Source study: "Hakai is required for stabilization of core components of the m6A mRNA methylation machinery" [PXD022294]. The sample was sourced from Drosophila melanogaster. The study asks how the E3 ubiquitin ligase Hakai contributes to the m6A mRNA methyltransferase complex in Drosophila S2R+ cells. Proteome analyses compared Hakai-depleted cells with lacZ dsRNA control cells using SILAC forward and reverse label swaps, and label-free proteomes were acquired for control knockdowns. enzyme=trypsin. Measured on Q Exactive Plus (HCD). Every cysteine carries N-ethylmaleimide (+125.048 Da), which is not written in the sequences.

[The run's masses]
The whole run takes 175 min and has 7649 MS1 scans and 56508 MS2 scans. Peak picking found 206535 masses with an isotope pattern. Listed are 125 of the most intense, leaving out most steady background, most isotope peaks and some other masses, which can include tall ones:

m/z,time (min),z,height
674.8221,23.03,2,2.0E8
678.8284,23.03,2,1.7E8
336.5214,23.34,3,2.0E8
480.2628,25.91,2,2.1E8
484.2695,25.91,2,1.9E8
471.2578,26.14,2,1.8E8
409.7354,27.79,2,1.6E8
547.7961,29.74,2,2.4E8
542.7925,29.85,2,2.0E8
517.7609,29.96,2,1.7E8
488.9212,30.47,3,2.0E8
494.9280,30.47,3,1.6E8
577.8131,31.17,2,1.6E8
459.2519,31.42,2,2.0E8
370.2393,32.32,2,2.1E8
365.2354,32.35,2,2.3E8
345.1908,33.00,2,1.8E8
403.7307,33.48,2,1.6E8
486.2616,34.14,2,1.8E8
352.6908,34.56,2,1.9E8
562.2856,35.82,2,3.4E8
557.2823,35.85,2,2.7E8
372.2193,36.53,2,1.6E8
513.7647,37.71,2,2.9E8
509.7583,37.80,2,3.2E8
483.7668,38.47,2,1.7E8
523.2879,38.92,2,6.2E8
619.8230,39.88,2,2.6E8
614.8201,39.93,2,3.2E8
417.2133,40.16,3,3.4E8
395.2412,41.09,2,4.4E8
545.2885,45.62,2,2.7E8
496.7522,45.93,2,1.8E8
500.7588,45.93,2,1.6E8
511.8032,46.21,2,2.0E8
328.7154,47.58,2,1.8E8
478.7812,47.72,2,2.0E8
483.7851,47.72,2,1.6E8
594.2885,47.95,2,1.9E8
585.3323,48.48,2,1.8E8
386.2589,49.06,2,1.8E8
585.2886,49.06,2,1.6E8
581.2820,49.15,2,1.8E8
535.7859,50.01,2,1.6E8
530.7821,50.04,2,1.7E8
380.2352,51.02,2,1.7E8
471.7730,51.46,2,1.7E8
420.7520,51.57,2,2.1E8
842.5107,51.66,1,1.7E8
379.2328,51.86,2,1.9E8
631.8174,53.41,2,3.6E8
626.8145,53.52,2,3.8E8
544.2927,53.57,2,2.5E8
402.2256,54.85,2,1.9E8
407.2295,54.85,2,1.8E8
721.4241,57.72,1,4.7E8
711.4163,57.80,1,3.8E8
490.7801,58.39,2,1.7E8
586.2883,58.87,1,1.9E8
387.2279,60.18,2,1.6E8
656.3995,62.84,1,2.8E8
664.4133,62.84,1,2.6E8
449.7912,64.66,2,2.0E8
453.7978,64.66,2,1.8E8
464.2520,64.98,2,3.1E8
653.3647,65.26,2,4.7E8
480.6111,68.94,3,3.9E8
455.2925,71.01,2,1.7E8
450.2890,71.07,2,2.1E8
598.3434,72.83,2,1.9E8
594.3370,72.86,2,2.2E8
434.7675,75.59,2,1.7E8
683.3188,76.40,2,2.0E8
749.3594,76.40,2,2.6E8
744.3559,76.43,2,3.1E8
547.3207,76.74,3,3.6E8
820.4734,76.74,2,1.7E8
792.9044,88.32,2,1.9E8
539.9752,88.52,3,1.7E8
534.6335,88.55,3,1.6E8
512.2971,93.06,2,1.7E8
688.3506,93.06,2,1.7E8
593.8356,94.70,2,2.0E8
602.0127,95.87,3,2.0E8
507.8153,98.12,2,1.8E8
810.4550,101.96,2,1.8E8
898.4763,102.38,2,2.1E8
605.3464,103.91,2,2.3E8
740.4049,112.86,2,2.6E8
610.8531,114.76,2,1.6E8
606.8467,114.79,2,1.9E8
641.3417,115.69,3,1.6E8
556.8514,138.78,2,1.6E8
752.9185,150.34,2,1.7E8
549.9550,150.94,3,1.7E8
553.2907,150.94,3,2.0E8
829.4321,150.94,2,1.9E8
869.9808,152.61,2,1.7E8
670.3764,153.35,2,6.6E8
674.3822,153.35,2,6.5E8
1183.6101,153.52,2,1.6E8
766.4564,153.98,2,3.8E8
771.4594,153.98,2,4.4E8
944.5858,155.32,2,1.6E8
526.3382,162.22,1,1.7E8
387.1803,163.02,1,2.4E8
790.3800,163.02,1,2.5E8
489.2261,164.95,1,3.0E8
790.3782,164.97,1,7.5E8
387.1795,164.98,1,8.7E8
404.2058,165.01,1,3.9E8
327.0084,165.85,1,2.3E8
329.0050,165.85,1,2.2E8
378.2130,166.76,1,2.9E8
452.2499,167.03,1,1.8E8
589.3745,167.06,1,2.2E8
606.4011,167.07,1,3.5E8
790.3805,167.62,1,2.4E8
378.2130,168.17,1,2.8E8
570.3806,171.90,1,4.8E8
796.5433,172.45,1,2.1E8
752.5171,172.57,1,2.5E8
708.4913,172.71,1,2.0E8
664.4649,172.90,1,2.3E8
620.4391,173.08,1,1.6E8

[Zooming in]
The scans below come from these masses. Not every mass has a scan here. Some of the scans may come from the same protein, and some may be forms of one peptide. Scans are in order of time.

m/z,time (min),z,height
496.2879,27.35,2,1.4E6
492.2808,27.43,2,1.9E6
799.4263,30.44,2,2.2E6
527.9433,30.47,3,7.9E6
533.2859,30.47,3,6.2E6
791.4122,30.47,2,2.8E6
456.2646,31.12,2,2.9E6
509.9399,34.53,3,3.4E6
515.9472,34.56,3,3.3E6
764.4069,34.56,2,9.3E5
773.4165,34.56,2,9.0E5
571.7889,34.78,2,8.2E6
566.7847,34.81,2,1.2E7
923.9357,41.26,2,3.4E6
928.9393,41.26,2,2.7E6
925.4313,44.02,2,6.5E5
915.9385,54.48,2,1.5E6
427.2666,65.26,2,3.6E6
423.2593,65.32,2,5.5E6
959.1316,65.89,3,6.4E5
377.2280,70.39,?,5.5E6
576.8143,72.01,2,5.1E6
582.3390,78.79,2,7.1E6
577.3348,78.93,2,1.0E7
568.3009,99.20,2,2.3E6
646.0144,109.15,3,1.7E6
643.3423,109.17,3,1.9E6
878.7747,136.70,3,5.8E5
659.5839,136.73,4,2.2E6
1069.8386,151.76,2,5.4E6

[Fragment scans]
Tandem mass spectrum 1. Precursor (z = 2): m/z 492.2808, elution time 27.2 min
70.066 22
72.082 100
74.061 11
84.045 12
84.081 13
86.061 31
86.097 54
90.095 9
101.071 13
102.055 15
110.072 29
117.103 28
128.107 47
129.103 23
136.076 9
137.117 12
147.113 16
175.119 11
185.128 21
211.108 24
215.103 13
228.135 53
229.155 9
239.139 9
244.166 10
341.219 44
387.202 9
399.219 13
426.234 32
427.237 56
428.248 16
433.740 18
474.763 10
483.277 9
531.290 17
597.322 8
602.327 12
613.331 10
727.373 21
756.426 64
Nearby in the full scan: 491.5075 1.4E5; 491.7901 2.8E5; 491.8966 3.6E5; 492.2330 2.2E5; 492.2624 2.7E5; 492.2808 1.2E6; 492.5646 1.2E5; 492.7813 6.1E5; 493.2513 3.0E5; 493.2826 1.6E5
Candidate: VQTQVSPPK
Match probability: 99%
Source protein: RNA polymerase II-associated protein 3 (spag, Q9V3E9)
Fragment matches: Imm-V = 72.082, y7 = 756.426, b2 = 228.135, y3 = 341.219, b2-NH3 = 211.108, y1-H2O = 129.103, Imm-P = 70.066, y8-H2O^2+ = 433.740, y1 = 147.113, y4 = 428.248, Imm-K-NH3 = 84.081, Imm-Q = 101.071, Imm-Q-NH3 = 84.045, Imm-T = 74.061, y2 = 244.166, parent-H2O^2+ = 483.277

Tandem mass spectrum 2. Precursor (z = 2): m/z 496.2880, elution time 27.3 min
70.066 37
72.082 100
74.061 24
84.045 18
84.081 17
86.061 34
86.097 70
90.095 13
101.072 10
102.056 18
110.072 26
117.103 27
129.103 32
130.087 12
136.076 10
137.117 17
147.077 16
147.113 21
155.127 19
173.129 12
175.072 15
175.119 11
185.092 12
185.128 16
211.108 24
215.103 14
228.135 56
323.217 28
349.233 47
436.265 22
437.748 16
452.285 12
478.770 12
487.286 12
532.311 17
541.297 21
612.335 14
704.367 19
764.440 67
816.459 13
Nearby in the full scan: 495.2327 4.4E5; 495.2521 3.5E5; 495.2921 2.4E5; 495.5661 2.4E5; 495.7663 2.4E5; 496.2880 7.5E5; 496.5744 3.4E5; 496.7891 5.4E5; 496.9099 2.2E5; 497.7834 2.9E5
Against scan 1, the neutral mass is about 8.01 Da heavier. The peaks in common include scan 1's b2. Shifted by that mass: scan 1's y1 to 155.127, y3 to 349.233, y4 to 436.265, y7 to 764.440.
Candidate: VQTQVSPPK[Label:13C(6)15N(2)]
Match probability: 99%
Source protein: RNA polymerase II-associated protein 3 (spag, Q9V3E9)
Fragment matches: Imm-V = 72.082, y7 = 764.440, b2 = 228.135, y3 = 349.233, Imm-P = 70.066, b2-NH3 = 211.108, Imm-T = 74.061, y4 = 436.265, y1 = 155.127, Imm-Q-NH3 = 84.045, y1-H2O = 137.117, y8-H2O^2+ = 437.748, internal SP = 185.092, parent-H2O^2+ = 487.286, Imm-Q = 101.072

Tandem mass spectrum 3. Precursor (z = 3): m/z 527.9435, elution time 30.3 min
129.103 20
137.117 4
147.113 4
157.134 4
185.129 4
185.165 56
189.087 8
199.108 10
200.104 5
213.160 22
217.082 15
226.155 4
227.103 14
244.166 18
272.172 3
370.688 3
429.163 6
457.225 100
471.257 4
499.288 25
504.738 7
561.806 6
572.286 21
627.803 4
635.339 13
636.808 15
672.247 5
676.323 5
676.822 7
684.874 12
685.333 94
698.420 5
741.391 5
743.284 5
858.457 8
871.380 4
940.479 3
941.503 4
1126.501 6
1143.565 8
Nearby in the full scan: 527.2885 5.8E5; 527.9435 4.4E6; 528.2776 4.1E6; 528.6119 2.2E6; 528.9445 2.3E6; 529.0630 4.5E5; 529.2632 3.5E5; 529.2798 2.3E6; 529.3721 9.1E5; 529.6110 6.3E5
Candidate: IVPESDNEAKPSAPK
Match probability: 99%
Source protein: RNA polymerase II-associated protein 3 (spag, Q9V3E9)
Fragment matches: y13^3+ = 457.225, y13^2+ = 685.333, a2 = 185.165, y5 = 499.288, b2 = 213.160, y11^2+ = 572.286, y1-H2O = 129.103, y2 = 244.166, y12^2+ = 636.808, internal ES = 217.082, internal PE = 227.103, internal PE-CO = 199.108, y11 = 1143.565, internal ES-CO = 189.087, y13-NH3^2+ = 676.822, internal PESD = 429.163, y7 = 698.420, internal PESDNE = 672.247, y13-H2O^2+ = 676.323, y9^2+ = 471.257, y1 = 147.113, y12-H2O^2+ = 627.803, y2-H2O = 226.155, y9 = 941.503

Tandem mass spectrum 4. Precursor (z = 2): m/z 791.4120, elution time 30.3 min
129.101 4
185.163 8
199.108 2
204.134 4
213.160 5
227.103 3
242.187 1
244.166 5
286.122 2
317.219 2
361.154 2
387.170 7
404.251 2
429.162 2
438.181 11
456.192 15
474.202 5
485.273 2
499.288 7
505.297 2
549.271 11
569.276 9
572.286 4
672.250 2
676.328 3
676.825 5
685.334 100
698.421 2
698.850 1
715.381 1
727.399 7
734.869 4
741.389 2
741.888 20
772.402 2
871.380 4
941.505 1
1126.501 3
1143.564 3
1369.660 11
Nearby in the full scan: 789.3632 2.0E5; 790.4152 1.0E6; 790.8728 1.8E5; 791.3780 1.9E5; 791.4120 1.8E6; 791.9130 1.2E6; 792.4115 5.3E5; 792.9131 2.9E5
Same neutral mass as scan 3, in a different charge state and at about the same time. Shared peaks include scan 3's b2, y2, y5, y7, y9, y11, y11^2+ and y13^2+.
Candidate: IVPESDNEAKPSAPK
Match probability: 99%
Source protein: RNA polymerase II-associated protein 3 (spag, Q9V3E9)
Fragment matches: y13^2+ = 685.334, y13 = 1369.660, a2 = 185.163, y5 = 499.288, y13-NH3^2+ = 676.825, y2 = 244.166, b2 = 213.160, y11^2+ = 572.286, y1-H2O = 129.101, y14^2+ = 734.869, internal PE = 227.103, y13-H2O^2+ = 676.328, y11 = 1143.564, internal PESD = 429.162, y7 = 698.421, internal PESDNE = 672.250, internal PE-CO = 199.108, y9 = 941.505

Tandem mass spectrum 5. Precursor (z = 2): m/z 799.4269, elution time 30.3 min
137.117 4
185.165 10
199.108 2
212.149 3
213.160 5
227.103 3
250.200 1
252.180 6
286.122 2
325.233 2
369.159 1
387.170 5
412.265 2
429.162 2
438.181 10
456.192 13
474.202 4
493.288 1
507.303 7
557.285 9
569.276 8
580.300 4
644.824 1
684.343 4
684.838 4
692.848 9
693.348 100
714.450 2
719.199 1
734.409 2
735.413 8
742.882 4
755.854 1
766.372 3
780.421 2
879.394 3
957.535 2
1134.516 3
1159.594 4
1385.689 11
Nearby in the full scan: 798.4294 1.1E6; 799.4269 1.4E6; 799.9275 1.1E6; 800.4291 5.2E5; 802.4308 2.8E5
Against scan 4, the neutral mass is about 16.03 Da heavier. Shared peaks include scan 4's b2. Shifted by that mass, divided by the ion's charge: that scan's y7 to 714.450, y9 to 957.535, y11 to 1159.594, y11^2+ to 580.300, y13 to 1385.689.
Candidate: IVPESDNEAK[Label:13C(6)15N(2)]PSAPK[Label:13C(6)15N(2)]
Match probability: 99%
Source protein: RNA polymerase II-associated protein 3 (spag, Q9V3E9)
Fragment matches: y13^2+ = 693.348, y13 = 1385.689, a2 = 185.165, y5 = 507.303, y2 = 252.180, b2 = 213.160, y11^2+ = 580.300, y14^2+ = 742.882, y13-NH3^2+ = 684.838, y13-H2O^2+ = 684.343, y1-H2O = 137.117, y11 = 1159.594, internal PE = 227.103, y9 = 957.535, internal PESD = 429.162, y7 = 714.450, internal PE-CO = 199.108, y12^2+ = 644.824

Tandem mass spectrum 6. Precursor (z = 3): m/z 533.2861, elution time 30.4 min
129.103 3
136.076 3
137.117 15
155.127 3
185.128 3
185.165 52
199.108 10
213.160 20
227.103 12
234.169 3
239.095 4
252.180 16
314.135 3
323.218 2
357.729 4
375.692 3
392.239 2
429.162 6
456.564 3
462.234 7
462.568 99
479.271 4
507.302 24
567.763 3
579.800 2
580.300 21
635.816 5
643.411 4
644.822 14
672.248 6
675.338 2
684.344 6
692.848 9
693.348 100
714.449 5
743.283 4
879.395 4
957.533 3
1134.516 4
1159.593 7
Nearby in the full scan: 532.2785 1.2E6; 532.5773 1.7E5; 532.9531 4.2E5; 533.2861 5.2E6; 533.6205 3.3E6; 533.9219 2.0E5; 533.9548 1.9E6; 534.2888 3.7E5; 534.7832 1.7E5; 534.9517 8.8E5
Same neutral mass as scan 5, in a different charge state and at about the same time. Shared peaks include scan 5's y2, y5, y7, y9, y11, y11^2+, y12^2+ and y13^2+.
Candidate: IVPESDNEAK[Label:13C(6)15N(2)]PSAPK[Label:13C(6)15N(2)]
Match probability: 99%
Source protein: RNA polymerase II-associated protein 3 (spag, Q9V3E9)
Fragment matches: y13^2+ = 693.348, y13^3+ = 462.568, a2 = 185.165, y5 = 507.302, y11^2+ = 580.300, b2 = 213.160, y2 = 252.180, y1-H2O = 137.117, y12^2+ = 644.822, internal PE = 227.103, internal PE-CO = 199.108, y11 = 1159.593, internal PESD = 429.162, y13-H2O^2+ = 684.344, internal PESDNE = 672.248, y7 = 714.449, y12-H2O^2+ = 635.816, y9^2+ = 479.271, y6 = 643.411, y7^2+ = 357.729, y1 = 155.127, y9 = 957.533, y2-H2O = 234.169, internal PES = 314.135, y4-H2O = 392.239, y3 = 323.218

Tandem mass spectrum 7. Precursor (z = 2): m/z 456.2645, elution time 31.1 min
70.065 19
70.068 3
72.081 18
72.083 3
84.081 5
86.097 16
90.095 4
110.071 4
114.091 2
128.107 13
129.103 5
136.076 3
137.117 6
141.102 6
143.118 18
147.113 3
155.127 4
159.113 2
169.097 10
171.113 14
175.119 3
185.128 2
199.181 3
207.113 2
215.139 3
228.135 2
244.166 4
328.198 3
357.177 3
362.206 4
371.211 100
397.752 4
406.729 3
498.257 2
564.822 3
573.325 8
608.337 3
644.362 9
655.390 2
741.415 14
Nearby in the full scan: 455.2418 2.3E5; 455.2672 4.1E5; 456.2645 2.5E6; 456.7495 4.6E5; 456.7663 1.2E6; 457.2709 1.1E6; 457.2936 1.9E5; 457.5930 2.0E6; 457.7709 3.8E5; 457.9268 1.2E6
Candidate: VAPAVETPK
Match probability: 99%
Source protein: RNA polymerase II-associated protein 3 (spag, Q9V3E9)
Fragment matches: y7^2+ = 371.211, Imm-P = 70.065, a2 = 143.118, Imm-V = 72.081, b2 = 171.113, y7 = 741.415, internal AP = 169.097, y6 = 644.362, y5 = 573.325, internal AP-CO = 141.102, y1-H2O = 129.103, Imm-K-NH3 = 84.081, y7-H2O^2+ = 362.206, y2 = 244.166, y8^2+ = 406.729, y1 = 147.113, internal PAVET = 498.257

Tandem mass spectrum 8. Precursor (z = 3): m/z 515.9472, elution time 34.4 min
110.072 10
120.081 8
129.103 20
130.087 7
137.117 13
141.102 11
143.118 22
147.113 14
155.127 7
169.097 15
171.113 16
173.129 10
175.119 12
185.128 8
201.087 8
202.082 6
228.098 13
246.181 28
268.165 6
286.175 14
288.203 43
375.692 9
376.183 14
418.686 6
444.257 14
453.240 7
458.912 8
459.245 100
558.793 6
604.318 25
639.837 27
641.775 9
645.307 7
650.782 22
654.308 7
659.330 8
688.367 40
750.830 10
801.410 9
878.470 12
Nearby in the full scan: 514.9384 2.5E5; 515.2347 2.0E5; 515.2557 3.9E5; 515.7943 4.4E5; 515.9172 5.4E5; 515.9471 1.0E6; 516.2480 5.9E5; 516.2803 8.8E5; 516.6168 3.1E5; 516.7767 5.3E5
Against scan 7, this peptide measures about 634.31 Da heavier. Recurring here: scan 7's b2. Moved by the same mass, divided by the ion's charge: that scan's y2 to 878.470 (y7 here), y7^2+ to 688.367 (y12^2+ here).
Candidate: VAPAVETPK[Label:13C(6)15N(2)]ETETR[Label:13C(6)15N(4)]
Match probability: 99%
Source protein: RNA polymerase II-associated protein 3 (spag, Q9V3E9)
Fragment matches: y12^3+ = 459.245, y12^2+ = 688.367, y11^2+ = 639.837, y10^2+ = 604.318, a2 = 143.118, b2 = 171.113, y2 = 286.175, y7 = 878.470, y1 = 185.128, y5 = 645.307, b3 = 268.165

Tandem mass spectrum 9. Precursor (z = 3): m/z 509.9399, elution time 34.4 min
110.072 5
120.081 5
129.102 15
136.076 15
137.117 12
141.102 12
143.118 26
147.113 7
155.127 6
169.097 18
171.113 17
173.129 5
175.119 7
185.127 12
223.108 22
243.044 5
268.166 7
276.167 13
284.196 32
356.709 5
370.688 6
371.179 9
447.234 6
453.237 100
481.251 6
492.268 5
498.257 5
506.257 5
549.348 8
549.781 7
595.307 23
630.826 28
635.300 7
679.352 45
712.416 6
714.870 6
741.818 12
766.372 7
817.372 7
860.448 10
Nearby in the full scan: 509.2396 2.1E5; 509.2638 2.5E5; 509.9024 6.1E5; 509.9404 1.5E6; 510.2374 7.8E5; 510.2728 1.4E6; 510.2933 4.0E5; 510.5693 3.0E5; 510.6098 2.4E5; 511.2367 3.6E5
Compared with scan 7, this peptide measures about 616.28 Da heavier. Shared peaks include scan 7's b2. Moved by the same mass, divided by the ion's charge: scan 7's y2 to 860.448 (y7 here), y7^2+ to 679.352 (y12^2+ here), y8^2+ to 714.870 (y13^2+ here).
Candidate: VAPAVETPKETETR
Match probability: 99%
Source protein: RNA polymerase II-associated protein 3 (spag, Q9V3E9)
Fragment matches: y12^3+ = 453.237, y12^2+ = 679.352, y11^2+ = 630.826, a2 = 143.118, y10^2+ = 595.307, b2 = 171.113, y2 = 276.167, y7 = 860.448, y1 = 175.119, y5 = 635.300, b3 = 268.166, y8^2+ = 481.251, y13^2+ = 714.870, y4 = 506.257, internal PAVET = 498.257

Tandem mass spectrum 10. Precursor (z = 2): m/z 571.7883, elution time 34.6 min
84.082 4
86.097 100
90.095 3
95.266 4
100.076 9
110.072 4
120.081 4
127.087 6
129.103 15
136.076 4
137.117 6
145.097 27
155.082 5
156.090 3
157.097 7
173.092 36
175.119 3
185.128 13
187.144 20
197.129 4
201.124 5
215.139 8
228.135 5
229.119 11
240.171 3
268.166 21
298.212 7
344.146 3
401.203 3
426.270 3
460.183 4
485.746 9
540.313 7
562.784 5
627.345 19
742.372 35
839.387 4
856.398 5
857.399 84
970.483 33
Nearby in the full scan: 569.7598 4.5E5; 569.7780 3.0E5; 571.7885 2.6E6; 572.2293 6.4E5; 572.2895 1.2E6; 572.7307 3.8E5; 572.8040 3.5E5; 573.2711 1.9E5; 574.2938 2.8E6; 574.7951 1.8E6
Candidate: ATIDDSNQLR[Label:13C(6)15N(4)]
Match probability: 99%
Source protein: RNA polymerase II-associated protein 3 (spag, Q9V3E9)
Fragment matches: Imm-L/I = 86.097, y7 = 857.399, b2 = 173.092, y6 = 742.372, y8 = 970.483, a2 = 145.097, b3-H2O = 268.166, internal TI-CO = 187.144, y5 = 627.345, y1 = 185.128, internal ID = 229.119, y8^2+ = 485.746, internal TI = 215.139, y4 = 540.313, y2 = 298.212, internal ID-CO = 201.124, b2-H2O = 155.082, parent-H2O^2+ = 562.784, internal TI-H2O = 197.129, y7-H2O = 839.387, y3 = 426.270, b4 = 401.203, internal IDD = 344.146

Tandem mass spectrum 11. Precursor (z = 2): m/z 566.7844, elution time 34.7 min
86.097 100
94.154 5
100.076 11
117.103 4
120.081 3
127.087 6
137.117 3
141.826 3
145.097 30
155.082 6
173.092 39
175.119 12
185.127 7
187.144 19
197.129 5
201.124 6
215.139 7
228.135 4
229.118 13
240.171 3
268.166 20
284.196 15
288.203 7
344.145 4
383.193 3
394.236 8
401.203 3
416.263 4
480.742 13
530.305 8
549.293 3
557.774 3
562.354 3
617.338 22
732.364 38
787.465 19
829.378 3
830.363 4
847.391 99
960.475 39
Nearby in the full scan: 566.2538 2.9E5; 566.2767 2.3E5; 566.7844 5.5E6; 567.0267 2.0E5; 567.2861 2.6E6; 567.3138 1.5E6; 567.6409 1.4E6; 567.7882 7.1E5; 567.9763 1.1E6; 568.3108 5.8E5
Compared with scan 10, the neutral mass is about 10.01 Da lighter. Shared peaks include scan 10's b2 and b4. Shifted by that mass: that scan's y1 to 175.119, y2 to 288.203, y3 to 416.263, y4 to 530.305, y5 to 617.338.
Candidate: ATIDDSNQLR
Match probability: 99%
Source protein: RNA polymerase II-associated protein 3 (spag, Q9V3E9)
Fragment matches: Imm-L/I = 86.097, y7 = 847.391, b2 = 173.092, y8 = 960.475, y6 = 732.364, a2 = 145.097, y5 = 617.338, b3-H2O = 268.166, internal TI-CO = 187.144, internal ID = 229.118, y8^2+ = 480.742, y1 = 175.119, y4 = 530.305, y2 = 288.203, internal TI = 215.139, b2-H2O = 155.082, internal ID-CO = 201.124, internal TI-H2O = 197.129, internal IDD = 344.145, y7-NH3 = 830.363, y3 = 416.263, y7-H2O = 829.378, parent-H2O^2+ = 557.774, b4 = 401.203, b4-H2O = 383.193

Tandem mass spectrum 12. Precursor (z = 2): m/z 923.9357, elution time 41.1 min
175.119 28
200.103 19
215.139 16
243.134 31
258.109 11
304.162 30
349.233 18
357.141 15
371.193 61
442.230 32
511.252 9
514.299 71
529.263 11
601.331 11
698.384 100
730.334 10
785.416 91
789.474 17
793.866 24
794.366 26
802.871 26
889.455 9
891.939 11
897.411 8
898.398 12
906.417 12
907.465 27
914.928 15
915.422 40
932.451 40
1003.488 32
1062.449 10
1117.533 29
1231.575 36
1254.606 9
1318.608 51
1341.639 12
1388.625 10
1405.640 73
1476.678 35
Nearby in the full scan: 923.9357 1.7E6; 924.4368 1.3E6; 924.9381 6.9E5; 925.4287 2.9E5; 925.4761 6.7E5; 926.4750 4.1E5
Candidate: IEQASSNNAM[Oxidation]SPSPIER
Match probability: 99%
Source protein: RNA polymerase II-associated protein 3 (spag, Q9V3E9)
Fragment matches: y6 = 698.384, y7 = 785.416, y13 = 1405.640, y4 = 514.299, b3 = 371.193, y12 = 1318.608, b9 = 915.422, y8 = 932.451, y11 = 1231.575, y14 = 1476.678, y9 = 1003.488, b4 = 442.230, b2 = 243.134, y2 = 304.162, y10 = 1117.533, y1 = 175.119, y15-NH3^2+ = 794.366, y15^2+ = 802.871, y15-H2O^2+ = 793.866, internal QA = 200.103, a2 = 215.139, parent-H2O^2+ = 914.928, y13-CH4SO = 1341.639, b9-NH3 = 898.398, internal EQ = 258.109, y5 = 601.331, b5 = 529.263, parent-CH4SO^2+ = 891.939, b10 = 1062.449, b7 = 730.334, y13-NH3 = 1388.625, b5-H2O = 511.252, y12-CH4SO = 1254.606, b9-H2O = 897.411

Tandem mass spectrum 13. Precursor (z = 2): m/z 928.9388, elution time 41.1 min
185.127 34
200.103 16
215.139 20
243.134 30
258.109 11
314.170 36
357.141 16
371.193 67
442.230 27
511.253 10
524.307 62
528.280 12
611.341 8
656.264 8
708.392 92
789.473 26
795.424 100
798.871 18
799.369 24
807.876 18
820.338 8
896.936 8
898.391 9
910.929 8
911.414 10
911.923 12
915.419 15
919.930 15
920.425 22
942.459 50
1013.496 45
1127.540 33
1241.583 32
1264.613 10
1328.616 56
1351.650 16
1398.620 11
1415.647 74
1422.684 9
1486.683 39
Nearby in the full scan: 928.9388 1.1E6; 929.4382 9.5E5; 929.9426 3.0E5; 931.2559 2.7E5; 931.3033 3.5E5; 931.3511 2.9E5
Relative to scan 12, this peptide measures about 10.01 Da heavier. Shared peaks include scan 12's b2, b3, b4 and b9. Shifted by that mass: that scan's y1 to 185.127, y2 to 314.170, y4 to 524.307, y5 to 611.341, y6 to 708.392.
Candidate: IEQASSNNAM[Oxidation]SPSPIER[Label:13C(6)15N(4)]
Match probability: 99%
Source protein: RNA polymerase II-associated protein 3 (spag, Q9V3E9)
Fragment matches: y7 = 795.424, y6 = 708.392, y13 = 1415.647, b3 = 371.193, y4 = 524.307, y12 = 1328.616, y8 = 942.459, y9 = 1013.496, y14 = 1486.683, y2 = 314.170, y1 = 185.127, y10 = 1127.540, y11 = 1241.583, b2 = 243.134, b4 = 442.230, y15-NH3^2+ = 799.369, parent-NH3^2+ = 920.425, a2 = 215.139, y15-H2O^2+ = 798.871, y15^2+ = 807.876, y13-CH4SO = 1351.650, internal QA = 200.103, b9 = 915.419, parent-H2O^2+ = 919.930, y13-NH3 = 1398.620, internal EQ = 258.109, y12-CH4SO = 1264.613, b5-H2O = 511.253, b9-NH3 = 898.391, y14-CH4SO = 1422.684, y5 = 611.341, parent-CH4SO^2+ = 896.936

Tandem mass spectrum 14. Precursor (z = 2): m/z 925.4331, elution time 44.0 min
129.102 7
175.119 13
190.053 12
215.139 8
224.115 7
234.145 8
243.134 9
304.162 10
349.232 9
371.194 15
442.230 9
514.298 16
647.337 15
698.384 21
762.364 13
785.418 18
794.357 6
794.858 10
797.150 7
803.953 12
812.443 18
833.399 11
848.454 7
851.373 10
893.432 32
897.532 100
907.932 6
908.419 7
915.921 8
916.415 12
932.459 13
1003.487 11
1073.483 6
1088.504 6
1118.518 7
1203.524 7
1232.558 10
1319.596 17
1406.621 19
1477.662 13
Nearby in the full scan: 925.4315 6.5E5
Candidate: IEQASSNN[Deamidated]AM[Oxidation]SPSPIER with an M+2 precursor
Match probability: 85%
Other contenders: something unlisted (confidence 15%)
Source protein: RNA polymerase II-associated protein 3 (spag, Q9V3E9)
Fragment matches: y6 = 698.384, y13 = 1406.621, y7 = 785.418, y12 = 1319.596, y4 = 514.298, b3 = 371.194, y8 = 932.459, y1 = 175.119, y14 = 1477.662, parent-NH3^2+ isotope = 916.415, y9 = 1003.487, y15-NH3^2+ = 794.858, y2 = 304.162, y11 = 1232.558, b4 = 442.230, b2 = 243.134, parent-NH3^2+ = 915.921, a2 = 215.139, y10 = 1118.518, y15-H2O^2+ = 794.357

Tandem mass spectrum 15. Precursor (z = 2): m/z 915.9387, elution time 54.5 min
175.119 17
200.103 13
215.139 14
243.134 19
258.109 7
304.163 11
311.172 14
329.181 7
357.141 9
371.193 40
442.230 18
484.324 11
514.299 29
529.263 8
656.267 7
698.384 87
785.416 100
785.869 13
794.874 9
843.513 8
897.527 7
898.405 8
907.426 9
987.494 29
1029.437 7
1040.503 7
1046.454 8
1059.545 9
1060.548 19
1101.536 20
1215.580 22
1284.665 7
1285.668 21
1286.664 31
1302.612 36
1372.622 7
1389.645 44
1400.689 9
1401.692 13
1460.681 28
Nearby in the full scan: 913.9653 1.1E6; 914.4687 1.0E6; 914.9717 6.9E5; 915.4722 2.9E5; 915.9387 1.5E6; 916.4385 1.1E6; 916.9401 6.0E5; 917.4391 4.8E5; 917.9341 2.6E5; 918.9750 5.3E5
Compared with scan 12, this peptide measures about 15.99 Da lighter. The peaks in common include scan 12's b3, b4, b5, y1, y2, y4, y6 and y7. Shifted by that mass: scan 12's b10 to 1046.454, y9 to 987.494, y10 to 1101.536, y11 to 1215.580, y12 to 1302.612.
Candidate: IEQASSNNAMSPSPIER
Match probability: 99%
Source protein: RNA polymerase II-associated protein 3 (spag, Q9V3E9)
Fragment matches: y7 = 785.416, y6 = 698.384, y13 = 1389.645, b3 = 371.193, y12 = 1302.612, y4 = 514.299, y9 = 987.494, y14 = 1460.681, y11 = 1215.580, y10 = 1101.536, b2 = 243.134, b4 = 442.230, y1 = 175.119, a2 = 215.139, internal QA = 200.103, y15-H2O^2+ = 785.869, y2 = 304.163, parent-NH3^2+ = 907.426, y15^2+ = 794.874, b5 = 529.263, b10 = 1046.454, internal EQ = 258.109, y13-NH3 = 1372.622, b10-NH3 = 1029.437

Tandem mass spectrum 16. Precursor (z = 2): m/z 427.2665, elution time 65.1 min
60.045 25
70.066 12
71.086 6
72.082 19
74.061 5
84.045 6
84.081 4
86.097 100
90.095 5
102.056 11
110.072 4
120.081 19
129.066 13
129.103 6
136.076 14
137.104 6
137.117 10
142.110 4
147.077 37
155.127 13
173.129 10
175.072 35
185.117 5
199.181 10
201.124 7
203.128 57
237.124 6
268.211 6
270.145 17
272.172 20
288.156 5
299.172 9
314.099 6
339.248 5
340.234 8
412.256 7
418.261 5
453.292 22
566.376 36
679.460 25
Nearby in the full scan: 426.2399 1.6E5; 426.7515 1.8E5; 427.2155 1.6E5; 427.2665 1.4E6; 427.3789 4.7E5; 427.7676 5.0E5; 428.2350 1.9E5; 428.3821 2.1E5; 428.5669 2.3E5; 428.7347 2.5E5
Candidate: SSLINALK[Label:13C(6)15N(2)]
Match probability: 50%
Other contenders: SSILNAIK[Label:13C(6)15N(2)] (confidence 50%)
Source protein: RNA polymerase II-associated protein 3 (spag, Q9V3E9)
Fragment matches, assuming the first: Imm-L/I = 86.097, a2 = 147.077, y5 = 566.376, b2 = 175.072, y6 = 679.460, a1 = 60.045, y4 = 453.292, b3-H2O = 270.145, y1 = 155.127, y1-H2O = 137.117, internal SL-CO = 173.129, internal INA = 299.172, y6^2+ = 340.234, internal LINA = 412.256, internal SL = 201.124, y2 = 268.211, parent-H2O^2+ = 418.261, y3 = 339.248, b3 = 288.156

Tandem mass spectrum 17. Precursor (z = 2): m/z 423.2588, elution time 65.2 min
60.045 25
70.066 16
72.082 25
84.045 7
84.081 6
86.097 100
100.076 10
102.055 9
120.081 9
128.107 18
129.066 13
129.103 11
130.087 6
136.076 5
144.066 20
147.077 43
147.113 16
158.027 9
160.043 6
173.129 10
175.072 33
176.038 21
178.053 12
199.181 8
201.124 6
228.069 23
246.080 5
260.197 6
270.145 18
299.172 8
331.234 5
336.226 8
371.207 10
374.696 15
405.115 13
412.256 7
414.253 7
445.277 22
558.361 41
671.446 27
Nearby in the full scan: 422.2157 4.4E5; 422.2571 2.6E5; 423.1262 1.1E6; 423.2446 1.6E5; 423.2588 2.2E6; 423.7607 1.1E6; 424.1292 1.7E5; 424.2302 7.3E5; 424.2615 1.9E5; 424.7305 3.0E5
Candidate: SSLINALK
Match probability: 50%
Other contenders: SSILNAIK (confidence 50%)
Source protein: RNA polymerase II-associated protein 3 (spag, Q9V3E9)
Fragment matches, assuming the first: Imm-L/I = 86.097, a2 = 147.077, y5 = 558.361, b2 = 175.072, y6 = 671.446, a1 = 60.045, y4 = 445.277, b3-H2O = 270.145, y1 = 147.113, y1-H2O = 129.103, internal SL-CO = 173.129, y6^2+ = 336.226, internal INA = 299.172, internal LINA = 412.256, parent-H2O^2+ = 414.253, y1-NH3 = 130.087, internal SL = 201.124, y2 = 260.197, Imm-K-NH3 = 84.081, y3 = 331.234

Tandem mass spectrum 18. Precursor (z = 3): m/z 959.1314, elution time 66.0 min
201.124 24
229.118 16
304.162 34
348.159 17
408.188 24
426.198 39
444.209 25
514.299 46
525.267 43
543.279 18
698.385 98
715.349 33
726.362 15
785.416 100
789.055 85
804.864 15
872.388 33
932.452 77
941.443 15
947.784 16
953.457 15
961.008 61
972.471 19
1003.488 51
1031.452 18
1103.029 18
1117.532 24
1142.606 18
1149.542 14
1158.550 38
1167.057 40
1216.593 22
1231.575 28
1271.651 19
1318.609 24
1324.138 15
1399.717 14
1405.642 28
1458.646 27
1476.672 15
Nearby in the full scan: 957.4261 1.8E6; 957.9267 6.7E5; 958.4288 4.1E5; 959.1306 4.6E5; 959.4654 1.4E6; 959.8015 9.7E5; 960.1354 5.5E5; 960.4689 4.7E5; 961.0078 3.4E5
Relative to scan 12, this peptide measures about 1028.52 Da heavier. Shared peaks include that scan's y7, y8, y9, y10, y11, y12, y13 and y14. Shifted by that mass: scan 12's b2 to 1271.651 (b11 here), b3 to 1399.717 (b12 here).
Candidate: EVNTVQTEKIEQASSNNAM[Oxidation]SPSPIER
Match probability: 99%
Source protein: RNA polymerase II-associated protein 3 (spag, Q9V3E9)
Fragment matches: y7 = 785.416, y6 = 698.385, y8 = 932.452, y9 = 1003.488, y4 = 514.299, b5-H2O = 525.267, y21^2+ = 1167.057, b4-H2O = 426.198, y21-NH3^2+ = 1158.550, y2 = 304.162, y11 = 1231.575, y13 = 1405.642, b4 = 444.209, y12 = 1318.609, y10 = 1117.532, a2 = 201.124, y22^2+ = 1216.593, b11 = 1271.651, b18^2+ = 972.471, y20^2+ = 1103.029, b5 = 543.279, b10 = 1142.606, b2 = 229.118, parent-NH3^3+ = 953.457, y14 = 1476.672, y24^2+ = 1324.138, b12 = 1399.717

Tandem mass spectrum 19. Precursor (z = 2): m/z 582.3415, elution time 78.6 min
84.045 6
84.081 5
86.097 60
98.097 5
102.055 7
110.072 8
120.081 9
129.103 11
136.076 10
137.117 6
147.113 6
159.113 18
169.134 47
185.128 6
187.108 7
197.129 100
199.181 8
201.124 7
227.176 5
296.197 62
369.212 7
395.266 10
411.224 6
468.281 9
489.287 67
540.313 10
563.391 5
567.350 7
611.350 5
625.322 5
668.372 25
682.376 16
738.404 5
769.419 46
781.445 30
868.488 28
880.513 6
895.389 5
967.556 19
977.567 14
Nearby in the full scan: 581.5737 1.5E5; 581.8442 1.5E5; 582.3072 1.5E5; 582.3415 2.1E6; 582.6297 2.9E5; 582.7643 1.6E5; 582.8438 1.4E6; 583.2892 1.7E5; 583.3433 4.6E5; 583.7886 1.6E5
Candidate: SVPVVDVVSPR[Label:13C(6)15N(4)]
Match probability: 90%
Source protein: RNA polymerase II-associated protein 3 (spag, Q9V3E9)
Fragment matches: y9^2+ = 489.287, internal VPV = 296.197, y7 = 781.445, a2 = 159.113, y6 = 682.376, y9 = 977.567, internal VPVV = 395.266, y4 = 468.281, b2 = 187.108, y5 = 567.350, y3 = 369.212, y8 = 880.513, internal PVVD = 411.224, y1 = 185.128

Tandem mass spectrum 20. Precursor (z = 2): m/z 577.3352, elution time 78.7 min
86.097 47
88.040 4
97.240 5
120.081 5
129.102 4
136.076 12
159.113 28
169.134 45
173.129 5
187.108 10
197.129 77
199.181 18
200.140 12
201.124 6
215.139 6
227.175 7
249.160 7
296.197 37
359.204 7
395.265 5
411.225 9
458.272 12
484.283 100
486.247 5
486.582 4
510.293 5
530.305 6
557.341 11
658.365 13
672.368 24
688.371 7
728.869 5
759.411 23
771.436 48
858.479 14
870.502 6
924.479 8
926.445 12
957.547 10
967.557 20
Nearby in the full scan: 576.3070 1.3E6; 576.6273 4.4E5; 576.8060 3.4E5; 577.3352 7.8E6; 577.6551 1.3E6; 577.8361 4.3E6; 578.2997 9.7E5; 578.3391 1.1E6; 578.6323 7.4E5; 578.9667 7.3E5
Compared with scan 19, the neutral mass is about 10.01 Da lighter. The peaks in common include scan 19's b2. Shifted by that mass: that scan's y3 to 359.204, y4 to 458.272, y5 to 557.341, y6 to 672.368, y7 to 771.436.
Candidate: SVPVVDVVSPR
Match probability: 99%
Source protein: RNA polymerase II-associated protein 3 (spag, Q9V3E9)
Fragment matches: y9^2+ = 484.283, y7 = 771.436, internal VPV = 296.197, a2 = 159.113, y6 = 672.368, y9 = 967.557, y4 = 458.272, y5 = 557.341, b2 = 187.108, internal PVVD = 411.225, y3 = 359.204, y8 = 870.502, internal VPVV = 395.265, internal PVVDV = 510.293, Imm-D = 88.040

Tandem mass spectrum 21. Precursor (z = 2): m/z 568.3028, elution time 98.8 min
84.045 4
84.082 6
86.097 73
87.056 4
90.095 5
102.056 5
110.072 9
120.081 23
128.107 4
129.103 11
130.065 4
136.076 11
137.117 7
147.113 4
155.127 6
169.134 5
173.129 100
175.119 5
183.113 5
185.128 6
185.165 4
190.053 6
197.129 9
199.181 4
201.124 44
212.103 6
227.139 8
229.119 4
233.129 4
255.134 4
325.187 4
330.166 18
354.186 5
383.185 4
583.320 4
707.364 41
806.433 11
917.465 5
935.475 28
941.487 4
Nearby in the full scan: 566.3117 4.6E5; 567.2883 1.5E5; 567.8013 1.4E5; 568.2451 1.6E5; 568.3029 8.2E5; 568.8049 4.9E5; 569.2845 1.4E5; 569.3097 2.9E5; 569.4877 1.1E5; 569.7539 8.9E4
Candidate: SIEVPNLCK[Label:13C(6)15N(2)]
Match probability: 99%
Source protein: RNA polymerase II-associated protein 3 (spag, Q9V3E9)
Fragment matches: a2 = 173.129, Imm-L/I = 86.097, b2 = 201.124, y5 = 707.364, y7 = 935.475, b3 = 330.166, y6 = 806.433, internal VP = 197.129, y1-H2O = 137.117, internal PN = 212.103, y1 = 155.127, y7-H2O = 917.465, Imm-E = 102.056, y5^2+ = 354.186, internal VP-CO = 169.134, b2-H2O = 183.113, Imm-E-H2O = 84.045, y2 = 383.185, internal EV = 229.119, Imm-N = 87.056, internal PNL = 325.187

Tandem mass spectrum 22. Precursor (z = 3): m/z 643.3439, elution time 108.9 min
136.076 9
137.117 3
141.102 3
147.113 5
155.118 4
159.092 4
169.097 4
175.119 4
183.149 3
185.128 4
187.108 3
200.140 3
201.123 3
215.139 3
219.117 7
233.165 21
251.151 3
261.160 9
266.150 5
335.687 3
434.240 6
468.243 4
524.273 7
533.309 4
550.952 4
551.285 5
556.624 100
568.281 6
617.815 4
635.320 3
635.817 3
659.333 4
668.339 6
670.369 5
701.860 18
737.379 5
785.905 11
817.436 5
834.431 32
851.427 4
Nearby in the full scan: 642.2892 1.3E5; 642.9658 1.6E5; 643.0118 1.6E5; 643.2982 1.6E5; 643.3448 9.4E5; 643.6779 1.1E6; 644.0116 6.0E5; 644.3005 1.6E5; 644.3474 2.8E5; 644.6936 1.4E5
Candidate: FLPPAPTSTAQFHVTWK
Match probability: 99%
Source protein: RNA polymerase II-associated protein 3 (spag, Q9V3E9)
Fragment matches: y15^3+ = 556.624, y15^2+ = 834.431, a2 = 233.165, y12^2+ = 701.860, y14^2+ = 785.905, b2 = 261.160, y14^3+ = 524.273, y3 = 434.240, y6 = 817.436, y5 = 670.369, internal PPAPTS = 551.285, y1 = 147.113, internal PPA = 266.150, y13^2+ = 737.379, Imm-W = 159.092, y4 = 533.309, y5^2+ = 335.687

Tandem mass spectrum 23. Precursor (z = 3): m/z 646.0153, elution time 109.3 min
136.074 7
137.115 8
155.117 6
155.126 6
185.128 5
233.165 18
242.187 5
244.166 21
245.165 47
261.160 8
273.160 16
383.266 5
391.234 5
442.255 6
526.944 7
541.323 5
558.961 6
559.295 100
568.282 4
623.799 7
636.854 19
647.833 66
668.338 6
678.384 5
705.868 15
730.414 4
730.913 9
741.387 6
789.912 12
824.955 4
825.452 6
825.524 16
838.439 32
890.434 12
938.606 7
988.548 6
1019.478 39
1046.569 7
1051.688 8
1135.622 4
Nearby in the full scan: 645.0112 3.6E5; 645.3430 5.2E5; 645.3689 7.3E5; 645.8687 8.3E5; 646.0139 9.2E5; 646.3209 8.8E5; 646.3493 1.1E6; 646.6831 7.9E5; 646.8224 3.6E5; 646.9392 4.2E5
Against scan 22, this peptide measures about 8.01 Da heavier. The peaks in common include scan 22's b2. Shifted by that mass: scan 22's y1 to 155.126, y3 to 442.255, y4 to 541.323, y5 to 678.384, y6 to 825.452.
Candidate: FLPPAPTSTAQFHVTWK[Label:13C(6)15N(2)]
Match probability: 99%
Source protein: RNA polymerase II-associated protein 3 (spag, Q9V3E9)
Fragment matches: y15^3+ = 559.295, y15^2+ = 838.439, a2 = 233.165, y12^2+ = 705.868, y14^2+ = 789.912, y1-H2O = 137.115, b2 = 261.160, y14^3+ = 526.944, y1 = 155.126, y3 = 442.255, y6 = 825.452, y13^2+ = 741.387, y4 = 541.323, y5 = 678.384

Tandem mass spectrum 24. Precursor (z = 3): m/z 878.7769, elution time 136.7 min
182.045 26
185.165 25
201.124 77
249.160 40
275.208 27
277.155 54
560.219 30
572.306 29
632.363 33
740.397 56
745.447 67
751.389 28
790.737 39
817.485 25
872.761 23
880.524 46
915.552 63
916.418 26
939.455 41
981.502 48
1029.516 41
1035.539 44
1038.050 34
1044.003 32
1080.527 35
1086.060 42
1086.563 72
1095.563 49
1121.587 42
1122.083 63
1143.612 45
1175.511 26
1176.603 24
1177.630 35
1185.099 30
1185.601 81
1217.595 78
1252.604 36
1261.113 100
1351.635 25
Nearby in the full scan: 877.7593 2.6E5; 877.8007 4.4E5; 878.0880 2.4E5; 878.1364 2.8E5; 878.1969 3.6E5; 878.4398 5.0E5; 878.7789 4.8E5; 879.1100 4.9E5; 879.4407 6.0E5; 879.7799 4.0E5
Candidate: ISDEDIDKIFNSNCGIIEEVKK
Match probability: 99%
Source protein: RNA polymerase II-associated protein 3 (spag, Q9V3E9)
Fragment matches: y21^2+ = 1261.113, y20^2+ = 1217.595, b2 = 201.124, y18-H2O^2+ = 1086.563, y6 = 745.447, y8 = 915.552, y18^2+ = 1095.563, y16^2+ = 981.502, y9 = 1143.612, b9 = 1029.516, y21-NH3^2+ = 1252.604, y17^2+ = 1038.050, y5 = 632.363, b5 = 560.219, y9^2+ = 572.306, y2 = 275.208, b8 = 916.418, parent-H2O^3+ = 872.761

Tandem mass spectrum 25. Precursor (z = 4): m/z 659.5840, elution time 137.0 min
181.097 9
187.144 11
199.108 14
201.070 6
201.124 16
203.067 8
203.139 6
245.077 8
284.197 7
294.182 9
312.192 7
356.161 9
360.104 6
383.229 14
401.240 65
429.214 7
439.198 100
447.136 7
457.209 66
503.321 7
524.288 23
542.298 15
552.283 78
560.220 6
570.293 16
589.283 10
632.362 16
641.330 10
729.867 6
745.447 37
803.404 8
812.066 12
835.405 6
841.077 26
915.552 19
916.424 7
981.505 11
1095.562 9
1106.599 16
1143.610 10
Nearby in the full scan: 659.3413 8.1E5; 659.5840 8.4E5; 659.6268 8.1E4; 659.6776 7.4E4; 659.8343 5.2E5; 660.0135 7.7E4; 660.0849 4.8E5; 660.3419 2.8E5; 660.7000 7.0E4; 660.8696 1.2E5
Candidate: ISDEDIDKIFNSNCGIIEEVKK with an M+1 precursor
Match probability: 99%
Source protein: RNA polymerase II-associated protein 3 (spag, Q9V3E9)
Fragment matches: y6 = 745.447, y21^3+ = 841.077, y8 = 915.552, b2 = 201.124, y5 = 632.362, y20^3+ = 812.066, y16^2+ = 981.505, y9 = 1143.610, y18^2+ = 1095.562, y13^2+ = 803.404, internal SDED = 447.136, internal GII = 284.197, b8 = 916.424, y4 = 503.321, b5 = 560.220, y12^2+ = 729.867, internal DED = 360.104

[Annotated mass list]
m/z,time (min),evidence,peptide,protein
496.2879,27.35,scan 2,VQTQVSPPK[Label:13C(6)15N(2)],spag
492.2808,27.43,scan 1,VQTQVSPPK,spag
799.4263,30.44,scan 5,IVPESDNEAK[Label:13C(6)15N(2)]PSAPK[Label:13C(6)15N(2)],spag
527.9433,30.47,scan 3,IVPESDNEAKPSAPK,spag
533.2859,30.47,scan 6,IVPESDNEAK[Label:13C(6)15N(2)]PSAPK[Label:13C(6)15N(2)],spag
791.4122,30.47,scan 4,IVPESDNEAKPSAPK,spag
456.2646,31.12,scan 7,VAPAVETPK,spag
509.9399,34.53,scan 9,VAPAVETPKETETR,spag
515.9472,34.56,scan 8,VAPAVETPK[Label:13C(6)15N(2)]ETETR[Label:13C(6)15N(4)],spag
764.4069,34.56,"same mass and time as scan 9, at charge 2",VAPAVETPKETETR,spag
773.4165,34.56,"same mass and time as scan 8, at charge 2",VAPAVETPK[Label:13C(6)15N(2)]ETETR[Label:13C(6)15N(4)],spag
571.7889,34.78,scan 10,ATIDDSNQLR[Label:13C(6)15N(4)],spag
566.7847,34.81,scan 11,ATIDDSNQLR,spag
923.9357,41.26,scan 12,IEQASSNNAM[Oxidation]SPSPIER,spag
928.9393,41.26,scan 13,IEQASSNNAM[Oxidation]SPSPIER[Label:13C(6)15N(4)],spag
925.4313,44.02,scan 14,IEQASSNN[Deamidated]AM[Oxidation]SPSPIER with an M+2 precursor,spag
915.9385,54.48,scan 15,IEQASSNNAMSPSPIER,spag
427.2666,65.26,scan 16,SSLINALK[Label:13C(6)15N(2)] (I or L uncertain),spag
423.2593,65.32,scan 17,SSLINALK (I or L uncertain),spag
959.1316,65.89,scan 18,EVNTVQTEKIEQASSNNAM[Oxidation]SPSPIER,spag
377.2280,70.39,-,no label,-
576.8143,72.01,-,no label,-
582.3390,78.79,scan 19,SVPVVDVVSPR[Label:13C(6)15N(4)],spag
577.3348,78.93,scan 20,SVPVVDVVSPR,spag
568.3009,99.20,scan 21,SIEVPNLCK[Label:13C(6)15N(2)],spag
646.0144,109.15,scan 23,FLPPAPTSTAQFHVTWK[Label:13C(6)15N(2)],spag
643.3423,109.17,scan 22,FLPPAPTSTAQFHVTWK,spag
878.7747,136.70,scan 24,ISDEDIDKIFNSNCGIIEEVKK,spag
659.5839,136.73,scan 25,ISDEDIDKIFNSNCGIIEEVKK with an M+1 precursor,spag
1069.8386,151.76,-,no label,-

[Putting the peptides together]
- Scans 1, 2, 3, 4, 5, 6, 7, 8, 9, 10, 11, 12, 13, 14, 15, 16, 17, 18, 19, 20, 21, 22, 23, 24 and 25: 12 peptides of RNA polymerase II-associated protein 3 (spag, Q9V3E9). These scans cover residues 249-291, 328-341, 346-360, 369-377, 385-427, 440-448 and 507-514 of its 534 residues.